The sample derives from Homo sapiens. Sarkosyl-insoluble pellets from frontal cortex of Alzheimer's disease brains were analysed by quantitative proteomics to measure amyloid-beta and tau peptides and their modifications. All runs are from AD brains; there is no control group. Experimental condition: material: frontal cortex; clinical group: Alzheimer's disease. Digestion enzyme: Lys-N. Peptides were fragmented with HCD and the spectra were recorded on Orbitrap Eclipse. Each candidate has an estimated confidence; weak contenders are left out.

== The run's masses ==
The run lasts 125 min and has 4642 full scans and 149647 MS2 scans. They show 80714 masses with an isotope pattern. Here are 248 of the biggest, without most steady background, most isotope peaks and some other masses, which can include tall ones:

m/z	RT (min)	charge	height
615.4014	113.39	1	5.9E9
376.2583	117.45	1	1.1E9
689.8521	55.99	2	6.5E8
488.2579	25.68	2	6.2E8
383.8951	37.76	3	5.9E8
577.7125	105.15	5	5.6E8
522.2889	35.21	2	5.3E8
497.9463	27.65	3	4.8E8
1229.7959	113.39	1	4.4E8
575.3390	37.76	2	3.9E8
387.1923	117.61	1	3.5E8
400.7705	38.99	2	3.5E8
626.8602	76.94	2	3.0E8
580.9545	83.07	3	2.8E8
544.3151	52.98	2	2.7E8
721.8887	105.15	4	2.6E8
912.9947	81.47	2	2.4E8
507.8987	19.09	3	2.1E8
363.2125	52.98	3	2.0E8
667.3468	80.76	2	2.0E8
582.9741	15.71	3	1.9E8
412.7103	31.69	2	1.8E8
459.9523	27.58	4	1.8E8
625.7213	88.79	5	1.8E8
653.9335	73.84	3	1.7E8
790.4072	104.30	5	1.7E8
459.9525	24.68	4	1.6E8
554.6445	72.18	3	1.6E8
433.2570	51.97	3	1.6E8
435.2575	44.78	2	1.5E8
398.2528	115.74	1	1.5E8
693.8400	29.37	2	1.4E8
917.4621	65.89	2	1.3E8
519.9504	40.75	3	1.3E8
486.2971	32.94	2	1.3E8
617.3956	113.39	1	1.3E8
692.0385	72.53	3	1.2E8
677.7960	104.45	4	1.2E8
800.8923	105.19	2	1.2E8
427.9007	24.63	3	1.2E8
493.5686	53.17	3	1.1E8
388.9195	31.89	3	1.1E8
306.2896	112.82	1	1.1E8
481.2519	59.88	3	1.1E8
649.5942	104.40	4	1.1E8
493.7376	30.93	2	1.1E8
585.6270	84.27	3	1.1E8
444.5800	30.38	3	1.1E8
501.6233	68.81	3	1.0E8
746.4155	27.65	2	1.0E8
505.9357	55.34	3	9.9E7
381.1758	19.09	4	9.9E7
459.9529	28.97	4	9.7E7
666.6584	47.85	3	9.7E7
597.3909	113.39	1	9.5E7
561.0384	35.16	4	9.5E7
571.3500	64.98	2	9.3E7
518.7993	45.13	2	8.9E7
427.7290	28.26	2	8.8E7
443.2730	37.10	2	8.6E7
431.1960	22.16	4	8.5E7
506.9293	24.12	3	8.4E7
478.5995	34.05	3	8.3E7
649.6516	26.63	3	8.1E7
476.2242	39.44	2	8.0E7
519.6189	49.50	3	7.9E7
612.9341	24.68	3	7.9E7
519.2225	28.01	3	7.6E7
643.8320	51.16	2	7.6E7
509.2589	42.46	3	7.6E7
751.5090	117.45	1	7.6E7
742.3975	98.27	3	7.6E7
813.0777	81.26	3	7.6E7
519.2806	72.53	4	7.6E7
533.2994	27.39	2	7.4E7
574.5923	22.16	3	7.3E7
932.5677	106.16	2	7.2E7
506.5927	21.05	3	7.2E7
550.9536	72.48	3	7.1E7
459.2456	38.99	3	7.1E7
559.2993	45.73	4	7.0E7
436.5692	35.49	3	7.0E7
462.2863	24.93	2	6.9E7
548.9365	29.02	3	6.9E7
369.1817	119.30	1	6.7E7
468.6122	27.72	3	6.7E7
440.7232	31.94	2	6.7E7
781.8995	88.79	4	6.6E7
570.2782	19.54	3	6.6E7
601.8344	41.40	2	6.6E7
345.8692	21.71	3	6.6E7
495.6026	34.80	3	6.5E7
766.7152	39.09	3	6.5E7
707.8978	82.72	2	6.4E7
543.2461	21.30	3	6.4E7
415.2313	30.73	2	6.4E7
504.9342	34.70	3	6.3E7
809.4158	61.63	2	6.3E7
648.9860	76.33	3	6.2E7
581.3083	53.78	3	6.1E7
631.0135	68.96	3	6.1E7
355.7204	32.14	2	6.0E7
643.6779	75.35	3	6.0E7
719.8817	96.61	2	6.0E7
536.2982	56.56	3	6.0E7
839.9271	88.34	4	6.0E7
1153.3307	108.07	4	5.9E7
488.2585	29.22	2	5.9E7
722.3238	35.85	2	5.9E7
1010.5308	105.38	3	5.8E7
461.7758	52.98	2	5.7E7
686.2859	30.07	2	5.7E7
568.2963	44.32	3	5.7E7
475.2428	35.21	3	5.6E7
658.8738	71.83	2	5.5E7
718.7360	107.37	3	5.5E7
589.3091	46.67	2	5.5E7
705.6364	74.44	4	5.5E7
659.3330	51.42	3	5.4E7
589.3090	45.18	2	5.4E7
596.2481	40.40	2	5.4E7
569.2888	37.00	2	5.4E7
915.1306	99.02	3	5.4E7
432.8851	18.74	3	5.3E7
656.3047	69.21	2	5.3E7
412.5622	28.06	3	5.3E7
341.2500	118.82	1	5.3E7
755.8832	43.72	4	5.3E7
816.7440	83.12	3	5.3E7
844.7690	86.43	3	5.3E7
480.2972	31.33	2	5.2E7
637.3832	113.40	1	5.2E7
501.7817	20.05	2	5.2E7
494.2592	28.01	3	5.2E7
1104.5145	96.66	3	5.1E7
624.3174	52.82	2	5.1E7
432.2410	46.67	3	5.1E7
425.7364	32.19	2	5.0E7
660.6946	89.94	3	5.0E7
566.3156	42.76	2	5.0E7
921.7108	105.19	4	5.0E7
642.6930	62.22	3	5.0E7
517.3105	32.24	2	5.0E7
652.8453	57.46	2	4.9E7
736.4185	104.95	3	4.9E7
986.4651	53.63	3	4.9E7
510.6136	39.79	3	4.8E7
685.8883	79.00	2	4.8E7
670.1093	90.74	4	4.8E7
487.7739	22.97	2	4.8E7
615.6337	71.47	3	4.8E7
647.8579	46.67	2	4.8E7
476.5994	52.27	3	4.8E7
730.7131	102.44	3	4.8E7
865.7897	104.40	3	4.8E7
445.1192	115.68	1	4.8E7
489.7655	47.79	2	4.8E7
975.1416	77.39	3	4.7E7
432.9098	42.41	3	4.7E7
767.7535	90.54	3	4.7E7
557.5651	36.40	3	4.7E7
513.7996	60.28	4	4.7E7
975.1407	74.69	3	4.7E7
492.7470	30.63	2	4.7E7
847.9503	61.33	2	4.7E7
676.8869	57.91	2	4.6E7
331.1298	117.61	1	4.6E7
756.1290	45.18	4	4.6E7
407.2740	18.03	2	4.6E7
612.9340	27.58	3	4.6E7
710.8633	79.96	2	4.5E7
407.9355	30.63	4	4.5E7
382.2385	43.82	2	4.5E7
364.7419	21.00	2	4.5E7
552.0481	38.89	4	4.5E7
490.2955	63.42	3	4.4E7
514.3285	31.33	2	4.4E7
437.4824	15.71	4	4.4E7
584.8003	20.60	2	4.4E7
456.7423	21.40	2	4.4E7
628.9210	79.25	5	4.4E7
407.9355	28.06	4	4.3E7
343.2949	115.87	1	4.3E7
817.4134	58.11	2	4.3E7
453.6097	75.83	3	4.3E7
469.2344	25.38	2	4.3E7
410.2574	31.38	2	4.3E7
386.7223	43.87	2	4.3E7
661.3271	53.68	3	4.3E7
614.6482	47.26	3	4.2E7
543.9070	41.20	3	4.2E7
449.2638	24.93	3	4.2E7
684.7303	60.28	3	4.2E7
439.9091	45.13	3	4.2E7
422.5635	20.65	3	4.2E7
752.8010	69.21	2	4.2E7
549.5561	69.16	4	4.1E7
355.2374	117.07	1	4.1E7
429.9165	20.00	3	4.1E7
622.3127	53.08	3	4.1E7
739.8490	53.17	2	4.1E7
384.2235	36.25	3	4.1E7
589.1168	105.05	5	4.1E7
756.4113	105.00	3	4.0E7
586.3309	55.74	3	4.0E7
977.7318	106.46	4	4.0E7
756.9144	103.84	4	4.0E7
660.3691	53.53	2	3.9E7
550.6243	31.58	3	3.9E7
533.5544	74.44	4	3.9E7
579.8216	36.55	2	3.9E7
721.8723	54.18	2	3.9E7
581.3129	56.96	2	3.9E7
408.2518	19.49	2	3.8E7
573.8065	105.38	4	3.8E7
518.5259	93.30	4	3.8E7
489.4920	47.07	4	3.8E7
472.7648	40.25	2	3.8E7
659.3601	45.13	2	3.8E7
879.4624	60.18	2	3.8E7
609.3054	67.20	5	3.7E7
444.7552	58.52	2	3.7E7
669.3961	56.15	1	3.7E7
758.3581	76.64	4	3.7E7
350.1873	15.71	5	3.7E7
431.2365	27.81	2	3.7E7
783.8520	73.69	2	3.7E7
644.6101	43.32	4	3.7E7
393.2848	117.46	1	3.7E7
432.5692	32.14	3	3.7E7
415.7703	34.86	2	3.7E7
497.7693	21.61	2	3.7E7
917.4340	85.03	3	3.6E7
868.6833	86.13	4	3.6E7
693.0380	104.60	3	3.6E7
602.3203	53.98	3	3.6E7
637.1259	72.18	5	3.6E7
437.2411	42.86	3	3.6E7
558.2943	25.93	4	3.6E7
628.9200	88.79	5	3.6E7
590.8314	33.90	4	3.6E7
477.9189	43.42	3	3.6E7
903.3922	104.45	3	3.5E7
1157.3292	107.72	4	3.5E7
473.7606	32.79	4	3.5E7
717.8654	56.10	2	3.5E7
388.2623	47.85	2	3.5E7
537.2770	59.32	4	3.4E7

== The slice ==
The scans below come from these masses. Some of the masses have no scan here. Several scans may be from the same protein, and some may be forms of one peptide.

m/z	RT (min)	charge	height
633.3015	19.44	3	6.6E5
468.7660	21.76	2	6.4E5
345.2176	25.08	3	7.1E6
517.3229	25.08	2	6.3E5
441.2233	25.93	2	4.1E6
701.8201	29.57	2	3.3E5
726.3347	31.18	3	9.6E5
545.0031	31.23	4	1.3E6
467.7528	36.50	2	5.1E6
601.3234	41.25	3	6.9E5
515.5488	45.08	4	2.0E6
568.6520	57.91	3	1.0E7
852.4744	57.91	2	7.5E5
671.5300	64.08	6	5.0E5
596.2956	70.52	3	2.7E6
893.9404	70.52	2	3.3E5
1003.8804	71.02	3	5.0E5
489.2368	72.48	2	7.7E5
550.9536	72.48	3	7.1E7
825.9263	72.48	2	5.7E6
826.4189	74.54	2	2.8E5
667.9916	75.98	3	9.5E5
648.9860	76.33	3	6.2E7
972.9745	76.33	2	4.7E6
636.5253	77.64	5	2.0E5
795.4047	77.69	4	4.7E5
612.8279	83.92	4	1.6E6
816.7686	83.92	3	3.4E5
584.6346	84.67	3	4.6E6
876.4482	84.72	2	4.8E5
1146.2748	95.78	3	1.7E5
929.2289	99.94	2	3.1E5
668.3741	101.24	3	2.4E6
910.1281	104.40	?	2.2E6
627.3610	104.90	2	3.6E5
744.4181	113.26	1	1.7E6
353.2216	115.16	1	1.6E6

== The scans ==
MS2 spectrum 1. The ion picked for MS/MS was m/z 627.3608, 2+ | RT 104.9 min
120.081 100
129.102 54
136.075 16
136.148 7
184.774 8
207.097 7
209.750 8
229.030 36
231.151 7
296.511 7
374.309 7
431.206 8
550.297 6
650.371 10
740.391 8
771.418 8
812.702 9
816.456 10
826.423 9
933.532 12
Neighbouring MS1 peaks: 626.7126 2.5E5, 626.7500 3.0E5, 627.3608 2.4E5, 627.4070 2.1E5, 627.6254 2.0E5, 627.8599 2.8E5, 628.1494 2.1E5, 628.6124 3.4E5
Putative peptide: unknown

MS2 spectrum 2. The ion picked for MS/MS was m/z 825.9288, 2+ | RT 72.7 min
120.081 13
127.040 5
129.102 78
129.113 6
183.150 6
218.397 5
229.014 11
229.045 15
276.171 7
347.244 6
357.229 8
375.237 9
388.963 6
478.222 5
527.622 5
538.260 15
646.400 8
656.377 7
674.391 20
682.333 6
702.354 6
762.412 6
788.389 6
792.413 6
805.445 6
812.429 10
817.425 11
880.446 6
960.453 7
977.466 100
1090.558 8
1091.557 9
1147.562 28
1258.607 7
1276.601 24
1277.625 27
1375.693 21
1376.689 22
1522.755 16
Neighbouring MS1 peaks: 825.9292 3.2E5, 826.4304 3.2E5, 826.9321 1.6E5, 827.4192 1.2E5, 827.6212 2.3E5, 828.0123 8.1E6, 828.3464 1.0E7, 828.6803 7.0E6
Putative peptide: KFVEGLPINDFSRE, 0.99
Protein: Malate dehydrogenase, cytoplasmic (MDH1, P40925)
Peak labels: 538.260 is y4 | 977.466 is y8 | 1090.558 is y9 | 1147.562 is y10 | 1276.601 is y11 | 1375.693 is y12 | 1522.755 is y13 | 276.171 is b2 | 375.237 is b3 | 674.391 is b6 | 960.453 is y8-NH3 | 1258.607 is y11-H2O | 357.229 is b3-H2O | 656.377 is b6-H2O | 347.244 is a3 | 817.425 is precursor-NH3^2 | 120.081 is Imm-F | 129.113 is Imm-R | 1091.557 is y9+i | 1376.689 is y12+i

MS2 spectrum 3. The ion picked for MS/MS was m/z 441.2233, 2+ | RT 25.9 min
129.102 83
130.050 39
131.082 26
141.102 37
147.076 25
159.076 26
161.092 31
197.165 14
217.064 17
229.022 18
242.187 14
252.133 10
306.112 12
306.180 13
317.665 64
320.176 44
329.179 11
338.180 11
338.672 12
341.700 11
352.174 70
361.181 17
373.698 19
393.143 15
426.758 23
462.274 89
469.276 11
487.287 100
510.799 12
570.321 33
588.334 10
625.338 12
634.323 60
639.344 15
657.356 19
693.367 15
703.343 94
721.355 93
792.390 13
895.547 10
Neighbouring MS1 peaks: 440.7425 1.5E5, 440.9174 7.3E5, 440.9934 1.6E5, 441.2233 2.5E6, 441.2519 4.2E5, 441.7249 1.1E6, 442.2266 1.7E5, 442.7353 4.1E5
Putative peptide: KLSSAM[Oxidation]SAA, 0.99
Protein: Malate dehydrogenase, cytoplasmic (MDH1, P40925)
Peak labels: 161.092 is y2 | 242.187 is b2 | 487.287 is b5 | 634.323 is b6 | 317.665 is b6^2 | 721.355 is b7 | 361.181 is b7^2 | 792.390 is b8 | 469.276 is b5-H2O | 570.321 is b6-CH4SO | 657.356 is b7-CH4SO | 703.343 is b7-H2O | 352.174 is b7-H2O^2 | 131.082 is internal-SA-CO | 159.076 is internal-SA | 306.112 is internal-SAM[Oxidation] | 393.143 is internal-SSAM[Oxidation]

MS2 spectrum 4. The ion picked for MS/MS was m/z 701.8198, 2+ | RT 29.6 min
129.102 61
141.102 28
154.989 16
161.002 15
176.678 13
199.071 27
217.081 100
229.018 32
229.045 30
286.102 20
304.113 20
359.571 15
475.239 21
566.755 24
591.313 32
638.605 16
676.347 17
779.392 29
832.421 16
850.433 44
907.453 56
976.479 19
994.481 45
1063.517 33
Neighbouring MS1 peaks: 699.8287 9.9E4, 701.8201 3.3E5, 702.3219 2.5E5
Putative peptide: KSFVESTAGSSSES, 0.90
Protein: Regulator of G-protein signaling 17 (RGS17, Q9UGC6)
Peak labels: 591.313 is b5 | 779.392 is b7 | 850.433 is b8 | 907.453 is b9 | 994.481 is b10 | 217.081 is y2-H2O | 304.113 is y3-H2O | 832.421 is b8-H2O | 976.479 is b10-H2O | 1063.517 is b11-H2O

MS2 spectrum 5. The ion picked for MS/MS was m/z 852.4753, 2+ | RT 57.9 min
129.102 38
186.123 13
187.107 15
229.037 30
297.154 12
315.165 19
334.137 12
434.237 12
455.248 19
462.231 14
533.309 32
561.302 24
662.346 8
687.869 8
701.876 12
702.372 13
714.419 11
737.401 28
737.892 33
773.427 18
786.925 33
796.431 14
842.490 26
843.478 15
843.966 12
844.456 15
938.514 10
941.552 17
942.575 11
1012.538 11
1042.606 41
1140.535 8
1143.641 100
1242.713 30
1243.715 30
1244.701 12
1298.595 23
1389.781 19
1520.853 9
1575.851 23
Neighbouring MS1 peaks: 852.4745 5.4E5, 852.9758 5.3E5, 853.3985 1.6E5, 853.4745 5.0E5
Putative peptide: KGEFVTTVQQRGAAVI, 0.99
Protein: Malate dehydrogenase, cytoplasmic (MDH1, P40925)
Peak labels: 714.419 is y7 | 842.490 is y8 | 941.552 is y9 | 1042.606 is y10 | 1143.641 is y11 | 1242.713 is y12 | 1389.781 is y13 | 1575.851 is y15 | 186.123 is b2 | 315.165 is b3 | 462.231 is b4 | 561.302 is b5 | 662.346 is b6 | 701.876 is b13^2 | 737.401 is b14^2 | 786.925 is b15^2 | 297.154 is b3-H2O | 844.456 is b8-H2O | 434.237 is a4 | 533.309 is a5 | 843.478 is precursor-H2O^2 | 843.966 is precursor-NH3^2 | 334.137 is internal-GEF | 702.372 is b13^2+i | 1243.715 is y12+i

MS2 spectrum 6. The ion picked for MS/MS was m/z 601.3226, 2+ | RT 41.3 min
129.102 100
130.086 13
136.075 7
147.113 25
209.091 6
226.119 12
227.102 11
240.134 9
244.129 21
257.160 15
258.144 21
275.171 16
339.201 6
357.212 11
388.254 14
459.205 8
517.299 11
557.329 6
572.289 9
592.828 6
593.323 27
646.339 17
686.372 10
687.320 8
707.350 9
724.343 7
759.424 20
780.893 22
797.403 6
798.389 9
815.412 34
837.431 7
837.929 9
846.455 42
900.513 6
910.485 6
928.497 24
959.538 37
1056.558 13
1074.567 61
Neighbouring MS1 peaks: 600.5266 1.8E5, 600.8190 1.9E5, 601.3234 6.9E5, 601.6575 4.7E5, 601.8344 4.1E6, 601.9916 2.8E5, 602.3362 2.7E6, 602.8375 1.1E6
Putative peptide: KVGAAEEELQK, 0.90
Peak labels: 147.113 is y1 | 275.171 is y2 | 388.254 is y3 | 517.299 is y4 | 646.339 is y5 | 129.102 is y1-H2O | 130.086 is y1-NH3 | 257.160 is y2-H2O | 258.144 is y2-NH3 | 339.201 is b4-NH3

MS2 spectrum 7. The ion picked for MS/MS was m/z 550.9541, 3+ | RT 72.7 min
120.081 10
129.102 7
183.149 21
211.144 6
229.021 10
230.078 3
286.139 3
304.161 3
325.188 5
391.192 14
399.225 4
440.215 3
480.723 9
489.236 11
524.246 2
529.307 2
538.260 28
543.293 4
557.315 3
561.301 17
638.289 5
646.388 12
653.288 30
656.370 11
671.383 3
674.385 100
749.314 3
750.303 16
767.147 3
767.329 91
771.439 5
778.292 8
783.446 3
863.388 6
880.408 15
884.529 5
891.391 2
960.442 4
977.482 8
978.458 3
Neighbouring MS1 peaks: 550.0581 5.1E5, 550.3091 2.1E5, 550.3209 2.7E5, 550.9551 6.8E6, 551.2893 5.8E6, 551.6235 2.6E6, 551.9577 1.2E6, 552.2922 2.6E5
Putative peptide: KFVEGLPINDFSRE, 0.99
Protein: Malate dehydrogenase, cytoplasmic (MDH1, P40925)
Peak labels: 304.161 is y2 | 391.192 is y3 | 538.260 is y4 | 653.288 is y5 | 767.329 is y6 | 880.408 is y7 | 489.236 is y8^2 | 561.301 is b5 | 674.385 is b6 | 771.439 is b7 | 884.529 is b8 | 749.314 is y6-H2O | 750.303 is y6-NH3 | 863.388 is y7-NH3 | 960.442 is y8-NH3 | 480.723 is y8-NH3^2 | 543.293 is b5-H2O | 656.370 is b6-H2O | 646.388 is a6 | 183.149 is internal-LP-CO | 211.144 is internal-LP | 230.078 is internal-ND | 286.139 is internal-VEG | 325.188 is internal-PIN | 399.225 is internal-VEGL | 440.215 is internal-PIND | 120.081 is Imm-F

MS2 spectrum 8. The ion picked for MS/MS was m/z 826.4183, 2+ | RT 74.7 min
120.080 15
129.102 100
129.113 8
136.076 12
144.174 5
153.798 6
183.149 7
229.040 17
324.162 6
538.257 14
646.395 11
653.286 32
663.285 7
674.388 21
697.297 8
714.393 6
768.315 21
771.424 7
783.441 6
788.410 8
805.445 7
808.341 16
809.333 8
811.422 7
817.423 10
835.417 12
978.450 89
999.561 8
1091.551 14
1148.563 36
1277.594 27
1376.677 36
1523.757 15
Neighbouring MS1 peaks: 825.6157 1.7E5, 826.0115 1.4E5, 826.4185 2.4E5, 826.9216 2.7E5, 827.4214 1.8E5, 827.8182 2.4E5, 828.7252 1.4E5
Relative to scan 2, the neutral mass is about 0.98 Da heavier. Recurring here: scan 2's b6 and y4. Moved by the same mass: scan 2's y8 to 978.450, y9 to 1091.551, y10 to 1148.563, y11 to 1277.594, y12 to 1376.677.
Putative peptide: KFVEGLPIN[Deamidated]DFSRE, 0.99
Protein: Malate dehydrogenase, cytoplasmic (MDH1, P40925)
Peak labels: 538.257 is y4 | 653.286 is y5 | 768.315 is y6 | 978.450 is y8 | 1091.551 is y9 | 1148.563 is y10 | 1277.594 is y11 | 1376.677 is y12 | 1523.757 is y13 | 674.388 is b6 | 999.561 is b9 | 646.395 is a6 | 817.423 is precursor-H2O^2 | 120.080 is Imm-F | 129.113 is Imm-R

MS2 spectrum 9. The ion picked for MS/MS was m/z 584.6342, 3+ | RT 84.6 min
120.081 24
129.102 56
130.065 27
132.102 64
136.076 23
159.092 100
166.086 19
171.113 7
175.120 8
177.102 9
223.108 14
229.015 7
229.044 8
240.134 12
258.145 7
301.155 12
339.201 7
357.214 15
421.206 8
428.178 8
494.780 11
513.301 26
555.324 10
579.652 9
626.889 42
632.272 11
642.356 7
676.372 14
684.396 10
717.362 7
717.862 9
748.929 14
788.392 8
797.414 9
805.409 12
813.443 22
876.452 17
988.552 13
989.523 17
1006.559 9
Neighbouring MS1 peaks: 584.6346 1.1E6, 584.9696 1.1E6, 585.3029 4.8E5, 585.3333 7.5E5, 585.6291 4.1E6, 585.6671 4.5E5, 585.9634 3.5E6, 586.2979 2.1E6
Putative peptide: KEVGVYEALKDDSWL, 0.99
Protein: Malate dehydrogenase, cytoplasmic (MDH1, P40925)
Peak labels: 132.102 is y1 | 258.145 is b2 | 357.214 is b3 | 513.301 is b5 | 676.372 is b6 | 805.409 is b7 | 876.452 is b8 | 989.523 is b9 | 717.862 is b13^2 | 240.134 is b2-H2O | 339.201 is b3-H2O | 788.392 is b7-NH3 | 136.076 is Imm-Y | 159.092 is Imm-W

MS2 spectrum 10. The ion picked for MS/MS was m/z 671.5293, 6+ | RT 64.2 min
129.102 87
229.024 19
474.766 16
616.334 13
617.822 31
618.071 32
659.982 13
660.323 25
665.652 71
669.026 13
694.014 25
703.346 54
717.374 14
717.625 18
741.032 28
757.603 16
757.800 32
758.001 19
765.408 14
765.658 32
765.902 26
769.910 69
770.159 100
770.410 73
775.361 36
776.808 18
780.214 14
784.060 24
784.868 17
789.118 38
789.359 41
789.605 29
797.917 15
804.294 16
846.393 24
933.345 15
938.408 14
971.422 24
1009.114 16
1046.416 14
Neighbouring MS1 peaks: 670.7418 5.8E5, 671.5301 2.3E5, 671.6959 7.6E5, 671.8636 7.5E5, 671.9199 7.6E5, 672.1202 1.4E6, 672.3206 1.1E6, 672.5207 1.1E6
Putative peptide: KLAAGHELQPLAIVDQRPSSRASSRASSRPRPDDLEI, 0.60 or another sequence or form, 0.40
Protein: Gap junction alpha-1 protein (GJA1, P17302), if the peptide is right
Peak labels: 474.766 is b9^2

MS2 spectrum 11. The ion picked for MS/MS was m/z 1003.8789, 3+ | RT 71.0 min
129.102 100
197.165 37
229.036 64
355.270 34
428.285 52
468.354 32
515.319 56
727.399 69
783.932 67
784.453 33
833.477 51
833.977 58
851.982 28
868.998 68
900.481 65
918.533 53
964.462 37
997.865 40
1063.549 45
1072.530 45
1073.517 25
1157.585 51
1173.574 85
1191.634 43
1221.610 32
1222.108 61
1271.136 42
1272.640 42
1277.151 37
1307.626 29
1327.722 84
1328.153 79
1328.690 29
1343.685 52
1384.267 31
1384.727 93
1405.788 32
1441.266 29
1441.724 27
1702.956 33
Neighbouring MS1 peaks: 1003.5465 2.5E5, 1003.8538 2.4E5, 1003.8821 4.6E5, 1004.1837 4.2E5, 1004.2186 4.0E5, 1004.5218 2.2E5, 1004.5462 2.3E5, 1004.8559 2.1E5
Putative peptide: KLVIVESC[Carbamidomethyl]QRLGAIVAVTGDGVNDSPALK, 0.90
Protein: Potassium-transporting ATPase alpha chain 1 (ATP4A, P20648)
Peak labels: 428.285 is y4 | 515.319 is y5 | 900.481 is y9 | 1072.530 is y11 | 1173.574 is y12 | 1272.640 is y13 | 1343.685 is y14 | 1384.727 is y27^2 | 1441.266 is y28^2 | 784.453 is b14^2 | 833.977 is b15^2 | 129.102 is y1-H2O | 997.865 is precursor-H2O^3

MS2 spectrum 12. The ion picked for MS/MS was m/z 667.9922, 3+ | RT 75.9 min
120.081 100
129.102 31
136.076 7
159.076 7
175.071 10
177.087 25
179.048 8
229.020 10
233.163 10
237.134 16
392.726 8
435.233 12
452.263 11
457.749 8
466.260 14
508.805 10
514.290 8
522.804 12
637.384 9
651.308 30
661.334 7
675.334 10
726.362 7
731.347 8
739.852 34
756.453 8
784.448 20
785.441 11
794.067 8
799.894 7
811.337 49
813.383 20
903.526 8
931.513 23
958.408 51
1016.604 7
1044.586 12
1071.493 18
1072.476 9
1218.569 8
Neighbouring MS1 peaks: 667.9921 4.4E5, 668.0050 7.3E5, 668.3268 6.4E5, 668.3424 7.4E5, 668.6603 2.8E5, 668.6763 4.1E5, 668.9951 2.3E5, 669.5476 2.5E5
Putative peptide: KELTEEK[Carbamidomethyl]ESAFEFLSSA, 0.10 or KE[Carbamidomethyl]LTEEKESAFEFLSSA, 0.05 or KELTEEKE[Carbamidomethyl]SAFEFLSSA, 0.05 or KELTEE[Carbamidomethyl]KESAFEFLSSA, 0.05 or another sequence or form, 0.75
The site of the modification is ambiguous.
Protein: Malate dehydrogenase, cytoplasmic (MDH1, P40925), if the peptide is right
Peak labels under the best match: 177.087 is y2 | 675.334 is b11^2 | 739.852 is b12^2 | 813.383 is b13^2 | 159.076 is y2-H2O | 731.347 is b12-NH3^2 | 120.081 is Imm-F

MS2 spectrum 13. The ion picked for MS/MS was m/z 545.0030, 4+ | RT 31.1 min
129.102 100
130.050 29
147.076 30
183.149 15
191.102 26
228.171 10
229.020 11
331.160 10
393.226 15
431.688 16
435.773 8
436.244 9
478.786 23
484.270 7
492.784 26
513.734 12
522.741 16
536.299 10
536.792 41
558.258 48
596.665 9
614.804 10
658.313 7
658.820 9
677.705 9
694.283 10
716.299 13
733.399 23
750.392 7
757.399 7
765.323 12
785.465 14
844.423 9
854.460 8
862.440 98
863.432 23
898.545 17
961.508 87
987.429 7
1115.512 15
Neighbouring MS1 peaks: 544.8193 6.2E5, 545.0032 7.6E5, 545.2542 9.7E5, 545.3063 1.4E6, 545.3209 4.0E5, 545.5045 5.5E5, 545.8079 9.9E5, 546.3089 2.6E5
Putative peptide: KSDPYHATSGALSPAKDC[Carbamidomethyl]GSQ, 0.90
Protein: Gap junction alpha-1 protein (GJA1, P17302)
Peak labels: 147.076 is y1 | 694.283 is y6 | 765.323 is y7 | 431.688 is y8^2 | 331.160 is b3 | 522.741 is b10^2 | 1115.512 is b11 | 558.258 is b11^2 | 614.804 is b12^2 | 658.313 is b13^2 | 130.050 is y1-NH3 | 513.734 is b10-H2O^2 | 658.820 is b13^2+i

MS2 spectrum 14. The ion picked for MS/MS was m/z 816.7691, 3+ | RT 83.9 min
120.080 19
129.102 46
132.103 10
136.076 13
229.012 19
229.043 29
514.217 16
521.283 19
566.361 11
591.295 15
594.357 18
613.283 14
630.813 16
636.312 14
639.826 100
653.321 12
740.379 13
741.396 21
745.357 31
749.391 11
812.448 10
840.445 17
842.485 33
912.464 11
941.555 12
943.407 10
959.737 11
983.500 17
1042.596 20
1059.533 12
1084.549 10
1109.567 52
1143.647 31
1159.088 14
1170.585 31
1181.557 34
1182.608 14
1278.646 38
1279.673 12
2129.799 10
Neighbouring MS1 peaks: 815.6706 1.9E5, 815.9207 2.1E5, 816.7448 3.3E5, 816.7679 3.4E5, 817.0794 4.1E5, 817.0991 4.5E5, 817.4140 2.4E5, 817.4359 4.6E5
Against scan 5, the neutral mass is about 744.35 Da heavier. The peaks in common include scan 5's y8, y9, y10 and y11. Moved by the same mass, divided by the ion's charge: scan 5's b14^2 to 1109.567 (b20^2 here), b15^2 to 1159.088 (b21^2 here).
Putative peptide: KDDSWLKGEFVTTVQQRGAAVI, 0.90
Protein: Malate dehydrogenase, cytoplasmic (MDH1, P40925)
Peak labels: 132.103 is y1 | 842.485 is y8 | 941.555 is y9 | 1042.596 is y10 | 1143.647 is y11 | 745.357 is b6 | 653.321 is b11^2 | 1109.567 is b20^2 | 1159.088 is b21^2 | 912.464 is b8-H2O | 120.080 is Imm-F
Apparently also in the isolation window: KVPADTEVVC[Carbamidomethyl]APPTAYIDFARQ (3+), giving 521.283 is y4 | 636.312 is y5 | 749.391 is y6 | 840.445 is b8 | 983.500 is y8 | 1084.549 is y9 | 1170.585 is b11 | 1278.646 is y11

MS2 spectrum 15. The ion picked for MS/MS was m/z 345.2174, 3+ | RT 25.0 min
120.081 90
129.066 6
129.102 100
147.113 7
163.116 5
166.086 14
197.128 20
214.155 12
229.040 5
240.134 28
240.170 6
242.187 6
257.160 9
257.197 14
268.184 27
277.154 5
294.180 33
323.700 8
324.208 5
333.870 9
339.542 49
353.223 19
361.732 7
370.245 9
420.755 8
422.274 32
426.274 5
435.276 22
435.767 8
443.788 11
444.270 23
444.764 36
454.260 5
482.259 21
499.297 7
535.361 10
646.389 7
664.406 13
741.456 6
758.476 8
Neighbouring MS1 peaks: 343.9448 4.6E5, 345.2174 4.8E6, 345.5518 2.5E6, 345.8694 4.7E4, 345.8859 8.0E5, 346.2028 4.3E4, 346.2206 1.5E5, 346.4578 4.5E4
Putative peptide: KQIEIKKF, 0.99
Protein: Gap junction alpha-1 protein (GJA1, P17302)
Peak labels: 166.086 is y1 | 294.180 is y2 | 422.274 is y3 | 535.361 is y4 | 268.184 is y4^2 | 664.406 is y5 | 257.160 is b2 | 370.245 is b3 | 277.154 is y2-NH3 | 646.389 is y5-H2O | 323.700 is y5-H2O^2 | 444.270 is y7-H2O^2 | 444.764 is y7-NH3^2 | 240.134 is b2-NH3 | 120.081 is b2-H2O^2 | 353.223 is b3-NH3 | 482.259 is b4-NH3 | 361.732 is b6-H2O^2 | 426.274 is b7-NH3^2 | 339.542 is precursor-NH3^3 | 242.187 is internal-IK | 257.197 is internal-KK

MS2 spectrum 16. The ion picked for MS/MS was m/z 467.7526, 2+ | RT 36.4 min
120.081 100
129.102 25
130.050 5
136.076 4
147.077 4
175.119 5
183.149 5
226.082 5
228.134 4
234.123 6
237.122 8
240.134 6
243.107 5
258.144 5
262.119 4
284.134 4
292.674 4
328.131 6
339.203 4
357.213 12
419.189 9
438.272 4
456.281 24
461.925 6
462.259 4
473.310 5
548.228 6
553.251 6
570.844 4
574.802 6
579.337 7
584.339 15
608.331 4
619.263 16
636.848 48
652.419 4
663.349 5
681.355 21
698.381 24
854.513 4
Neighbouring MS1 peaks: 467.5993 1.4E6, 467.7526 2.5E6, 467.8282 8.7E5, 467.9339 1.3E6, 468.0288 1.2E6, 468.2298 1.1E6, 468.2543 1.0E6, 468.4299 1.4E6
Putative peptide: KEVVQNFA, 0.99
Protein: Coactosin-like protein (COTL1, Q14019)
Peak labels: 237.122 is y2 | 258.144 is b2 | 357.213 is b3 | 456.281 is b4 | 584.339 is b5 | 292.674 is b5^2 | 698.381 is b6 | 240.134 is b2-H2O | 339.203 is b3-H2O | 438.272 is b4-H2O | 681.355 is b6-NH3 | 228.134 is internal-VQ | 234.123 is internal-NF-CO | 243.107 is internal-QN | 262.119 is internal-NF | 120.081 is Imm-F

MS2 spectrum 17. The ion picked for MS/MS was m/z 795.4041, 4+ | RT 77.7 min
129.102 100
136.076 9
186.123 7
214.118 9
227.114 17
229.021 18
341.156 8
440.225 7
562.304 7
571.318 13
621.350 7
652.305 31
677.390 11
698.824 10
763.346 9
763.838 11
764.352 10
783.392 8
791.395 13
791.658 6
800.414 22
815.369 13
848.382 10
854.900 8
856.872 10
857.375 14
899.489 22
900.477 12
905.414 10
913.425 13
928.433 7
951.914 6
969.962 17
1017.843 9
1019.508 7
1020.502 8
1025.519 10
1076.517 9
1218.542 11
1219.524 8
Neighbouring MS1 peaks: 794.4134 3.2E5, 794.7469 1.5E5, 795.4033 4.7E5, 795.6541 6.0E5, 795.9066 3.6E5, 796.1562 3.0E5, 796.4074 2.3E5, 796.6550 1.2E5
Putative peptide: KLGVTAN[Deamidated]DVKNVIIWGNHSSTQYPDVNHA, 0.85 or another sequence or form, 0.15
Protein: Malate dehydrogenase, cytoplasmic (MDH1, P40925)
Peak labels: 227.114 is y2 | 341.156 is y3 | 440.225 is y4 | 652.305 is y6 | 815.369 is y7 | 1218.542 is y11 | 763.838 is y14^2 | 856.872 is y15^2 | 913.425 is y16^2 | 969.962 is y17^2 | 1019.508 is y18^2 | 1076.517 is y19^2 | 800.414 is b8 | 899.489 is b9 | 571.318 is b11^2 | 677.390 is b13^2 | 783.392 is b8-NH3 | 562.304 is b11-H2O^2 | 186.123 is internal-NV-CO | 214.118 is internal-NV | 136.076 is Imm-Y | 857.375 is y15^2+i

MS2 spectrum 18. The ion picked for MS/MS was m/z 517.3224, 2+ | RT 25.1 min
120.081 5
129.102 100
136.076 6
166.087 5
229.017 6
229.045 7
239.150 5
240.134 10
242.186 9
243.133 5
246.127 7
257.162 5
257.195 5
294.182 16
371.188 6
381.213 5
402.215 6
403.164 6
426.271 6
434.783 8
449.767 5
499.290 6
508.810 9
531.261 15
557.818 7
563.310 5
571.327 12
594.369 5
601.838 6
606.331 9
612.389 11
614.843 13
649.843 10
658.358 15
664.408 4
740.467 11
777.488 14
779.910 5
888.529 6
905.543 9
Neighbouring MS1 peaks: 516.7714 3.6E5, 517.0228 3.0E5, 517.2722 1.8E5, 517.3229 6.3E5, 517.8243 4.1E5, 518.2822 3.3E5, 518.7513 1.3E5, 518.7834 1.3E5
Same neutral mass as scan 15, in a different charge state and at about the same time. Shared peaks include that scan's b2, y1, y2 and y5.
Putative peptide: KQIEIKKF, 0.98
Protein: Gap junction alpha-1 protein (GJA1, P17302)
Peak labels: 166.087 is y1 | 294.182 is y2 | 664.408 is y5 | 777.488 is y6 | 905.543 is y7 | 257.162 is b2 | 499.290 is b4 | 740.467 is b6 | 434.783 is b7^2 | 888.529 is y7-NH3 | 239.150 is b2-H2O | 240.134 is b2-NH3 | 594.369 is b5-H2O | 426.271 is b7-NH3^2 | 508.810 is precursor-NH3^2 | 120.081 is Imm-F

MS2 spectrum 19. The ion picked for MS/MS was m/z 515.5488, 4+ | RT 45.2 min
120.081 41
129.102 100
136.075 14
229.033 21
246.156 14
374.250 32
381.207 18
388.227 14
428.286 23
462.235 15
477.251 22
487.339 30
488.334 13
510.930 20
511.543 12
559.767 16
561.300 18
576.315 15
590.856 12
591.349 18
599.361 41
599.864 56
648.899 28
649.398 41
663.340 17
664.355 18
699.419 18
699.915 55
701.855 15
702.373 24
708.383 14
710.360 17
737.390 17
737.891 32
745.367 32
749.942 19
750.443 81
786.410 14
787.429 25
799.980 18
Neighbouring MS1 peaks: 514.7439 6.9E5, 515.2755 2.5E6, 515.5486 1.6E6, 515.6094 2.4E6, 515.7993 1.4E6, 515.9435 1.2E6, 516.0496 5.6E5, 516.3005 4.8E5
Relative to scan 5, this peptide measures about 355.23 Da heavier. The peaks in common include scan 5's b4, b5 and b14^2.
Putative peptide: KGEFVTTVQQRGAAVIKAR, 0.99
Protein: Malate dehydrogenase, cytoplasmic (MDH1, P40925)
Peak labels: 246.156 is y2 | 374.250 is y3 | 487.339 is y4 | 599.361 is y11^2 | 648.899 is y12^2 | 699.419 is y13^2 | 749.942 is y14^2 | 462.235 is b4 | 561.300 is b5 | 737.390 is b14^2 | 590.856 is y11-NH3^2 | 120.081 is Imm-F | 599.864 is y11^2+i | 649.398 is y12^2+i

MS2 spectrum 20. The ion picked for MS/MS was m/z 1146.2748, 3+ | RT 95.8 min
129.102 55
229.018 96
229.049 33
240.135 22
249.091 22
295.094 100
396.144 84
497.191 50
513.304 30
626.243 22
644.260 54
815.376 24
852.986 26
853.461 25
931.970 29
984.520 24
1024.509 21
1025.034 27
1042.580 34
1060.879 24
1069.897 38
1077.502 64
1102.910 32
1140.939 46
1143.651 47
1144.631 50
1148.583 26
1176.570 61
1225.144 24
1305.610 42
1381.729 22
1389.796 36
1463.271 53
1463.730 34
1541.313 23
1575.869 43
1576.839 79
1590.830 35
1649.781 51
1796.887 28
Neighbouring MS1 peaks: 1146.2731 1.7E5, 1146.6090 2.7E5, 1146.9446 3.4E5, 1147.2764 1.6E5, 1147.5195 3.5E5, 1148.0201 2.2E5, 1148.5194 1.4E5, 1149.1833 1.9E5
Against scan 5, this peptide measures about 1732.87 Da heavier. The peaks in common include scan 5's y11, y13 and y15.
Putative peptide: KEVGVYEALKDDSWLKGEFVTTVQQRGAAVI, 0.60 or another sequence or form, 0.40
Protein: Malate dehydrogenase, cytoplasmic (MDH1, P40925), if the peptide is right
Peak labels: 1042.580 is y10 | 1143.651 is y11 | 1389.796 is y13 | 1575.869 is y15 | 513.304 is b5 | 1024.509 is b18^2 | 240.135 is b2-H2O
Apparently also in the isolation window: KWGDAGAEYVVESTGVFTTM[Oxidation]E (2+), giving 295.094 is y2 | 396.144 is y3 | 497.191 is y4 | 644.260 is y5 | 1077.502 is b10 | 1176.570 is b11 | 1305.610 is b12 | 1649.781 is b16

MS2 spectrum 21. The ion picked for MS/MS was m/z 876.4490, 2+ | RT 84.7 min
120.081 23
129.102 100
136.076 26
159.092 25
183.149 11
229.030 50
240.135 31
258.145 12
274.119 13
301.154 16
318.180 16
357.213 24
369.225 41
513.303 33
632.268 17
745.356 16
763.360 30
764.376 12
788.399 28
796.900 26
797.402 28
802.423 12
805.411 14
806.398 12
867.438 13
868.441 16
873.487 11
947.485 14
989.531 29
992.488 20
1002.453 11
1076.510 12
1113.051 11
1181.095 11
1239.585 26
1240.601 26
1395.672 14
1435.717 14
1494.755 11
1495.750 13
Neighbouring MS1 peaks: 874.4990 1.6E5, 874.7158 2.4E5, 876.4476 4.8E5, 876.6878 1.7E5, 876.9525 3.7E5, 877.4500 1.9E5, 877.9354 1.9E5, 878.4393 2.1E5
Same neutral mass as scan 9, at another charge and at about the same time. Recurring here: that scan's b2, b3, b5, b7 and b9.
Putative peptide: KEVGVYEALKDDSWL, 0.99
Protein: Malate dehydrogenase, cytoplasmic (MDH1, P40925)
Peak labels: 318.180 is y2 | 763.360 is y6 | 947.485 is y8 | 1076.510 is y9 | 1239.585 is y10 | 1395.672 is y12 | 1494.755 is y13 | 258.145 is b2 | 357.213 is b3 | 513.303 is b5 | 805.411 is b7 | 989.531 is b9 | 745.356 is y6-H2O | 240.135 is b2-H2O | 867.438 is precursor-H2O^2 | 136.076 is Imm-Y | 159.092 is Imm-W | 1495.750 is y13+i

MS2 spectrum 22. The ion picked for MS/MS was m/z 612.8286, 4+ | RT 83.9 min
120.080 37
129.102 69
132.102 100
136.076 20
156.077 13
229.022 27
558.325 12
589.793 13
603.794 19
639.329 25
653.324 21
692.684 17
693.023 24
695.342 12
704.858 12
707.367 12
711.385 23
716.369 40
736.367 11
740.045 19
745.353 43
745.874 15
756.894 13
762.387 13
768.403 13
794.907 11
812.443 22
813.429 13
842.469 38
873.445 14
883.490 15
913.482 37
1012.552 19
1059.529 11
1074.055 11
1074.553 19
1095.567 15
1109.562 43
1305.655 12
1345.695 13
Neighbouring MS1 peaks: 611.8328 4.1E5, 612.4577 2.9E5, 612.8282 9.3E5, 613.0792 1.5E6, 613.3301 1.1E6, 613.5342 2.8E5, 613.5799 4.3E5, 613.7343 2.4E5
Same neutral mass as scan 14, at another charge and at about the same time. Shared peaks include that scan's b6, b11^2, b20^2, y1 and y8.
Putative peptide: KDDSWLKGEFVTTVQQRGAAVI, 0.90
Protein: Malate dehydrogenase, cytoplasmic (MDH1, P40925)
Peak labels: 132.102 is y1 | 842.469 is y8 | 745.353 is b6 | 873.445 is b7 | 1059.529 is b9 | 603.794 is b10^2 | 1305.655 is b11 | 653.324 is b11^2 | 692.684 is b18^3 | 1074.055 is b19^2 | 716.369 is b19^3 | 1109.562 is b20^2 | 740.045 is b20^3 | 695.342 is b12-NH3^2 | 745.874 is b13-NH3^2 | 794.907 is b14-H2O^2 | 120.080 is Imm-F | 693.023 is b18^3+i | 1074.553 is b19^2+i

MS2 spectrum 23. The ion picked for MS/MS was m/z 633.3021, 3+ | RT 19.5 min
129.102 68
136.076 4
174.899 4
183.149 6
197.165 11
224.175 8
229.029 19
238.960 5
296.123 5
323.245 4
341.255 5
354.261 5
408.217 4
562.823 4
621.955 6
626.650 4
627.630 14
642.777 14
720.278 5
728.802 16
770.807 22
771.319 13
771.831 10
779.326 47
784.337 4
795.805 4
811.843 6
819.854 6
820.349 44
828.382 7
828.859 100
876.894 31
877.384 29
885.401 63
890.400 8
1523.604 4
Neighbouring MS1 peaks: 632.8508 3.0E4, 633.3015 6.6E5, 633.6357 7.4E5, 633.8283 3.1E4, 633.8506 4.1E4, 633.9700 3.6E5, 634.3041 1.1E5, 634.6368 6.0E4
Putative peptide: KLVTGDRNNSSC[Carbamidomethyl]RNYN, 0.90
Protein: Gap junction alpha-1 protein (GJA1, P17302)
Peak labels: 296.123 is y2 | 642.777 is y10^2 | 728.802 is y12^2 | 779.326 is y13^2 | 828.859 is y14^2 | 885.401 is y15^2 | 341.255 is b3 | 770.807 is y13-NH3^2 | 819.854 is y14-H2O^2 | 820.349 is y14-NH3^2 | 876.894 is y15-NH3^2 | 224.175 is b2-H2O | 323.245 is b3-H2O | 627.630 is precursor-NH3^3 | 136.076 is Imm-Y

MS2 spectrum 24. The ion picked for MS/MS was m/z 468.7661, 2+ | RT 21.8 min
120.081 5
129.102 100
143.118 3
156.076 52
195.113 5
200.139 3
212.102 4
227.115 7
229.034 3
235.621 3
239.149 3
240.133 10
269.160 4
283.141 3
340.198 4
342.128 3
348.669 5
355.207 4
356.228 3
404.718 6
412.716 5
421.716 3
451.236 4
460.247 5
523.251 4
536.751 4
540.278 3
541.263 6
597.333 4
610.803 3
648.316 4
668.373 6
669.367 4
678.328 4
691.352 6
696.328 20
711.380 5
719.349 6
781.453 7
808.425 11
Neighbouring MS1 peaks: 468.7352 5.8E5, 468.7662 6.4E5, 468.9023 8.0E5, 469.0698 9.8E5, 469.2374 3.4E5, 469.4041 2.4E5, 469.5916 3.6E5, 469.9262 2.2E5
Putative peptide: KPNASVALH, 0.99
Protein: 26S proteasome regulatory subunit 6B (PSMC4, P43686)
Peak labels: 156.076 is y1 | 269.160 is y2 | 711.380 is y7 | 808.425 is y8 | 404.718 is y8^2 | 340.198 is b3 | 597.333 is b6 | 668.373 is b7 | 781.453 is b8 | 460.247 is precursor-NH3^2 | 283.141 is internal-PNA | 540.278 is internal-PNASVA

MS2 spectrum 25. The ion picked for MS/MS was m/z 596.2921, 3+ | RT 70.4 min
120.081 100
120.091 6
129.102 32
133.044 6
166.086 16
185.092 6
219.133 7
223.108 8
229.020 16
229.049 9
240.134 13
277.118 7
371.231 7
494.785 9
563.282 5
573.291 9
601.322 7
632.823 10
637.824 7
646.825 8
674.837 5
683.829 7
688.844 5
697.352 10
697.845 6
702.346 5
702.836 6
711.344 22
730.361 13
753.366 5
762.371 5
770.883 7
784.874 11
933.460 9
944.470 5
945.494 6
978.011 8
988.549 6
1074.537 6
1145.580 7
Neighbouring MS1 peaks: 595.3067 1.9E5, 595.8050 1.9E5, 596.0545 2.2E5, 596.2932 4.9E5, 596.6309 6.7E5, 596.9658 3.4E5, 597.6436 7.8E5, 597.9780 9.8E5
Putative peptide: KELTEEKESAFEFLS, 0.90
Protein: Malate dehydrogenase, cytoplasmic (MDH1, P40925)
Peak labels: 219.133 is y2 | 371.231 is b3 | 601.322 is b5 | 730.361 is b6 | 1074.537 is b9 | 1145.580 is b10 | 573.291 is b10^2 | 646.825 is b11^2 | 711.344 is b12^2 | 784.874 is b13^2 | 240.134 is b2-H2O | 637.824 is b11-H2O^2 | 702.346 is b12-H2O^2 | 702.836 is b12-NH3^2 | 277.118 is internal-FE | 120.081 is Imm-F

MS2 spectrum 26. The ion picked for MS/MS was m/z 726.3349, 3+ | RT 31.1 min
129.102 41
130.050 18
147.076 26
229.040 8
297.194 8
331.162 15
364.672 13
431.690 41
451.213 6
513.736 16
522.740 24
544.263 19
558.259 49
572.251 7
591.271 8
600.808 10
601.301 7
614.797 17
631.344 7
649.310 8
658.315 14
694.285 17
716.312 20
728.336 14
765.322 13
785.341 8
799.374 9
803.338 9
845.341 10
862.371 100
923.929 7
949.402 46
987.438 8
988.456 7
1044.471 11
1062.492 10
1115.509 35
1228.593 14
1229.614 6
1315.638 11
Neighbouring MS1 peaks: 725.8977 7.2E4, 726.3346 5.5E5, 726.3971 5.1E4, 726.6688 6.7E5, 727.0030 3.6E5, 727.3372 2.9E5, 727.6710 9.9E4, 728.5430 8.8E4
Same neutral mass as scan 13, in a different charge state and at about the same time. Shared peaks include that scan's b11, b11^2, b12^2, b13^2, y1, y6, y7 and y8^2.
Putative peptide: KSDPYHATSGALSPAKDC[Carbamidomethyl]GSQ, 0.99
Protein: Gap junction alpha-1 protein (GJA1, P17302)
Peak labels: 147.076 is y1 | 694.285 is y6 | 765.322 is y7 | 862.371 is y8 | 431.690 is y8^2 | 949.402 is y9 | 1062.492 is y10 | 923.929 is y18^2 | 331.162 is b3 | 591.271 is b5 | 728.336 is b6 | 364.672 is b6^2 | 799.374 is b7 | 1044.471 is b10 | 522.740 is b10^2 | 1115.509 is b11 | 558.259 is b11^2 | 1228.593 is b12 | 614.797 is b12^2 | 1315.638 is b13 | 658.315 is b13^2 | 130.050 is y1-NH3 | 845.341 is y8-NH3 | 785.341 is y16-NH3^2 | 513.736 is b10-H2O^2 | 649.310 is b13-H2O^2 | 297.194 is internal-PAK | 572.251 is internal-PAKDC[Carbamidomethyl]

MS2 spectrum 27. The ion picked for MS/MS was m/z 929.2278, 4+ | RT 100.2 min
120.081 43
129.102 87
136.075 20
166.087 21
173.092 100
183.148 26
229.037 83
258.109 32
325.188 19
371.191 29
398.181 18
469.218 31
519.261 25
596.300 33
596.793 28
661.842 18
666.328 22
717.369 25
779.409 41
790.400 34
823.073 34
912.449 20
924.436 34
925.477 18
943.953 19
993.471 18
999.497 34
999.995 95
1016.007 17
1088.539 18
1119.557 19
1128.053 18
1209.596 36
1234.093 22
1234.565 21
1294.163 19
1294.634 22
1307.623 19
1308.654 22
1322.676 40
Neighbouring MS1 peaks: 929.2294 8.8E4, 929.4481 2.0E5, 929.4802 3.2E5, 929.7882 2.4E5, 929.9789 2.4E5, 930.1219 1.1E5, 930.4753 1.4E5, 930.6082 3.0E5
Putative peptide: not identified

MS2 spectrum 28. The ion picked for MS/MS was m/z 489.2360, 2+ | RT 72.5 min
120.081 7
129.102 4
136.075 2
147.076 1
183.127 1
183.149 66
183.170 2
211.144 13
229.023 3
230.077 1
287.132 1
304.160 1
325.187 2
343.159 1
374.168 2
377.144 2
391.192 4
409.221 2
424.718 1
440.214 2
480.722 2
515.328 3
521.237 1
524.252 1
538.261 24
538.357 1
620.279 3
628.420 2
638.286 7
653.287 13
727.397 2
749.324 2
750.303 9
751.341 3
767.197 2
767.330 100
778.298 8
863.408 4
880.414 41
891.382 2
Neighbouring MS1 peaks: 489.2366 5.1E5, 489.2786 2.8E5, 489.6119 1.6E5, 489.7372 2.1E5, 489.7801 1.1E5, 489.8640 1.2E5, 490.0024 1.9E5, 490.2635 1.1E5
Compared with scan 7, this peptide measures about 673.38 Da lighter. The two peak together, so the shorter may have broken off the longer in the ion source. Recurring here: that scan's y2, y3, y4, y5, y6 and y7. Shifted by that mass: scan 7's b8 to 211.144 (b2 here).
Putative peptide: PINDFSRE, 0.99
Protein: Malate dehydrogenase, cytoplasmic (MDH1, P40925)
Peak labels: 304.160 is y2 | 391.192 is y3 | 538.261 is y4 | 653.287 is y5 | 767.330 is y6 | 880.414 is y7 | 211.144 is b2 | 325.187 is b3 | 440.214 is b4 | 287.132 is y2-NH3 | 374.168 is y3-NH3 | 521.237 is y4-NH3 | 749.324 is y6-H2O | 750.303 is y6-NH3 | 183.149 is a2 | 480.722 is precursor-NH3^2 | 230.077 is internal-ND | 343.159 is internal-IND | 377.144 is internal-NDF | 120.081 is Imm-F

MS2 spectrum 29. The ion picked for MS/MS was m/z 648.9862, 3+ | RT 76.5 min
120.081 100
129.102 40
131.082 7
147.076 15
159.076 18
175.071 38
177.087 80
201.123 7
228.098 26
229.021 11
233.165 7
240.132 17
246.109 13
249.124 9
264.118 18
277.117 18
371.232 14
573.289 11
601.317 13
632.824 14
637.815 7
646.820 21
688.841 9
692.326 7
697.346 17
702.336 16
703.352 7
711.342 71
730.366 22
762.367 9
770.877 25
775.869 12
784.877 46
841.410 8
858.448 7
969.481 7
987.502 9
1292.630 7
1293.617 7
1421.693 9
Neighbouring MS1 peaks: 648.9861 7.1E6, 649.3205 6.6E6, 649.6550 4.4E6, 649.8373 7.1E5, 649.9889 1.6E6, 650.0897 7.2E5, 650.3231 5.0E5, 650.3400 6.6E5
Compared with scan 25, this peptide measures about 158.08 Da heavier. Shared peaks include that scan's b3, b5, b6, b10^2, b11^2, b12^2 and b13^2.
Putative peptide: KELTEEKESAFEFLSSA, 0.99
Protein: Malate dehydrogenase, cytoplasmic (MDH1, P40925)
Peak labels: 177.087 is y2 | 264.118 is y3 | 371.232 is b3 | 601.317 is b5 | 730.366 is b6 | 858.448 is b7 | 987.502 is b8 | 573.289 is b10^2 | 1292.630 is b11 | 646.820 is b11^2 | 1421.693 is b12 | 711.342 is b12^2 | 784.877 is b13^2 | 841.410 is b14^2 | 159.076 is y2-H2O | 246.109 is y3-H2O | 240.132 is b2-H2O | 969.481 is b8-H2O | 637.815 is b11-H2O^2 | 702.336 is b12-H2O^2 | 775.869 is b13-H2O^2 | 147.076 is internal-SS-CO | 175.071 is internal-SS | 201.123 is internal-LS | 249.124 is internal-FE-CO | 277.117 is internal-FE | 120.081 is Imm-F

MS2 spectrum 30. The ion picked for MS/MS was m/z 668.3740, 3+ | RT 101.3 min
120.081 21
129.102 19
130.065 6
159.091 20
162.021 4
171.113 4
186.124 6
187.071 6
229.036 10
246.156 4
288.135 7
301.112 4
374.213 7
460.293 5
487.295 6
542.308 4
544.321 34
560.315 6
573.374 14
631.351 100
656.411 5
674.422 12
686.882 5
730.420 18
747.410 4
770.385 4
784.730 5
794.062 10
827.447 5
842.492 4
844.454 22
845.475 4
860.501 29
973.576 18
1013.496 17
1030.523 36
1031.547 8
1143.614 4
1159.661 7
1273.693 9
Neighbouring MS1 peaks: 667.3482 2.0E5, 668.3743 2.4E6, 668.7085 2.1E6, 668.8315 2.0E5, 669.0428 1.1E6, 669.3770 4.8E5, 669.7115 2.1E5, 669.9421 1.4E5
Putative peptide: KFALITWIGENVSGLQRA, 0.99
Protein: Coactosin-like protein (COTL1, Q14019)
Peak labels: 246.156 is y2 | 374.213 is y3 | 487.295 is y4 | 544.321 is y5 | 631.351 is y6 | 730.420 is y7 | 844.454 is y8 | 1030.523 is y10 | 1143.614 is y11 | 460.293 is b4 | 573.374 is b5 | 674.422 is b6 | 860.501 is b7 | 973.576 is b8 | 1159.661 is b10 | 1273.693 is b11 | 686.882 is b12^2 | 1013.496 is y10-NH3 | 656.411 is b6-H2O | 842.492 is b7-H2O | 171.113 is internal-IG | 187.071 is internal-GE | 288.135 is internal-TW | 301.112 is internal-GEN | 120.081 is Imm-F | 159.091 is Imm-W

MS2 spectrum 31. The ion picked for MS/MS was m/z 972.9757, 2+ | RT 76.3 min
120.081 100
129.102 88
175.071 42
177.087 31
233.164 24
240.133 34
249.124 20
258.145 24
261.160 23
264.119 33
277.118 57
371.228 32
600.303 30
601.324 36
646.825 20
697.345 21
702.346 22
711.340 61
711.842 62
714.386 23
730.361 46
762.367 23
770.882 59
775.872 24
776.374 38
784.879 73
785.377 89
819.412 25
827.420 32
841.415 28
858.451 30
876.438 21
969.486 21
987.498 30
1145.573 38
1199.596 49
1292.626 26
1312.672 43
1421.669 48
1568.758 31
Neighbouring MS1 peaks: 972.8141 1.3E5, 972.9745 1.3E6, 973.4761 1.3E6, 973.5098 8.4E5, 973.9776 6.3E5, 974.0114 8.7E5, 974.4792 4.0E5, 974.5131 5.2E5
The same neutral mass as scan 29, in a different charge state and at about the same time. The peaks in common include that scan's b11, b11^2, b12, b12^2, b13^2, b14^2, y2 and y3.
Putative peptide: KELTEEKESAFEFLSSA, 0.99
Protein: Malate dehydrogenase, cytoplasmic (MDH1, P40925)
Peak labels: 177.087 is y2 | 264.119 is y3 | 258.145 is b2 | 371.228 is b3 | 601.324 is b5 | 730.361 is b6 | 858.451 is b7 | 987.498 is b8 | 1145.573 is b10 | 1292.626 is b11 | 646.825 is b11^2 | 1421.669 is b12 | 711.340 is b12^2 | 1568.758 is b13 | 784.879 is b13^2 | 841.415 is b14^2 | 240.133 is b2-H2O | 969.486 is b8-H2O | 702.346 is b12-H2O^2 | 775.872 is b13-H2O^2 | 776.374 is b13-NH3^2 | 876.438 is b15-NH3^2 | 175.071 is internal-SS | 233.164 is internal-FL-CO | 249.124 is internal-FE-CO | 261.160 is internal-FL | 277.118 is internal-FE | 120.081 is Imm-F | 711.842 is b12^2+i | 785.377 is b13^2+i

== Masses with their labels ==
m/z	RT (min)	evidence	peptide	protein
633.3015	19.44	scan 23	KLVTGDRNNSSC[Carbamidomethyl]RNYN	GJA1
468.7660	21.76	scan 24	KPNASVALH	PSMC4
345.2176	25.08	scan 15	KQIEIKKF	GJA1
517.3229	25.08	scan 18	KQIEIKKF	GJA1
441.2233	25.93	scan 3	KLSSAM[Oxidation]SAA	MDH1
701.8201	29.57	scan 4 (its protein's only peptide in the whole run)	KSFVESTAGSSSES	RGS17 (rests on one peptide)
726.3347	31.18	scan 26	KSDPYHATSGALSPAKDC[Carbamidomethyl]GSQ	GJA1
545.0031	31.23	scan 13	KSDPYHATSGALSPAKDC[Carbamidomethyl]GSQ	GJA1
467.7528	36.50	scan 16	KEVVQNFA	COTL1
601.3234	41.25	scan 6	KVGAAEEELQK	-
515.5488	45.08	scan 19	KGEFVTTVQQRGAAVIKAR	MDH1
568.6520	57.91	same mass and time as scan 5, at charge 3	KGEFVTTVQQRGAAVI	MDH1
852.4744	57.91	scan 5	KGEFVTTVQQRGAAVI	MDH1
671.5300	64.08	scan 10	KLAAGHELQPLAIVDQRPSSRASSRASSRPRPDDLEI (uncertain)	GJA1, if the peptide is right
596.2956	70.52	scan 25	KELTEEKESAFEFLS	MDH1
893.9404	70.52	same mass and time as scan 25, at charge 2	KELTEEKESAFEFLS	MDH1
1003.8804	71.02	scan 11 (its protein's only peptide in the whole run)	KLVIVESC[Carbamidomethyl]QRLGAIVAVTGDGVNDSPALK	ATP4A (rests on one peptide)
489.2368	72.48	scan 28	PINDFSRE	MDH1
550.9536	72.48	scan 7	KFVEGLPINDFSRE	MDH1
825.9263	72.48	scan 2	KFVEGLPINDFSRE	MDH1
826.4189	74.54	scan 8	KFVEGLPIN[Deamidated]DFSRE	MDH1
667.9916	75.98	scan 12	KELTEEK[Carbamidomethyl]ESAFEFLSSA (only a guess)	MDH1, if the peptide is right
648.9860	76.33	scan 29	KELTEEKESAFEFLSSA	MDH1
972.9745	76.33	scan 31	KELTEEKESAFEFLSSA	MDH1
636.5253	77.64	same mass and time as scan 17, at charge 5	KLGVTAN[Deamidated]DVKNVIIWGNHSSTQYPDVNHA	MDH1
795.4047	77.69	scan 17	KLGVTAN[Deamidated]DVKNVIIWGNHSSTQYPDVNHA	MDH1
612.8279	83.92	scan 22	KDDSWLKGEFVTTVQQRGAAVI	MDH1
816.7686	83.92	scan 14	KDDSWLKGEFVTTVQQRGAAVI	MDH1
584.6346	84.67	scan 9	KEVGVYEALKDDSWL	MDH1
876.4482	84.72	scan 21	KEVGVYEALKDDSWL	MDH1
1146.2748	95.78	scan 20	KEVGVYEALKDDSWLKGEFVTTVQQRGAAVI (uncertain)	MDH1, if the peptide is right
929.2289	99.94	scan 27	unknown	-
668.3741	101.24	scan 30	KFALITWIGENVSGLQRA	COTL1
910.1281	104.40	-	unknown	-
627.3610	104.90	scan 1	unknown	-
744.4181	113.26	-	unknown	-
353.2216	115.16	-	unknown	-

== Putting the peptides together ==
- Scans 2, 3, 5, 7, 8, 9, 14, 17, 19, 21, 22, 25, 28, 29 and 31: 10 peptides of Malate dehydrogenase, cytoplasmic (MDH1, P40925). These scans cover residues 170-198, 205-247, 298-311 and 318-334 of its 334 residues. Scans 12 and 20 may belong here too.
- Scans 13, 15, 18, 23 and 26: 3 peptides of Gap junction alpha-1 protein (GJA1, P17302). These scans cover residues 128-135, 243-263 and 287-302 of its 382 residues. Scan 10 may belong here too.
- Scans 16 and 30: 2 peptides of Coactosin-like protein (COTL1, Q14019). These scans cover residues 75-92 and 102-109 of its 142 residues.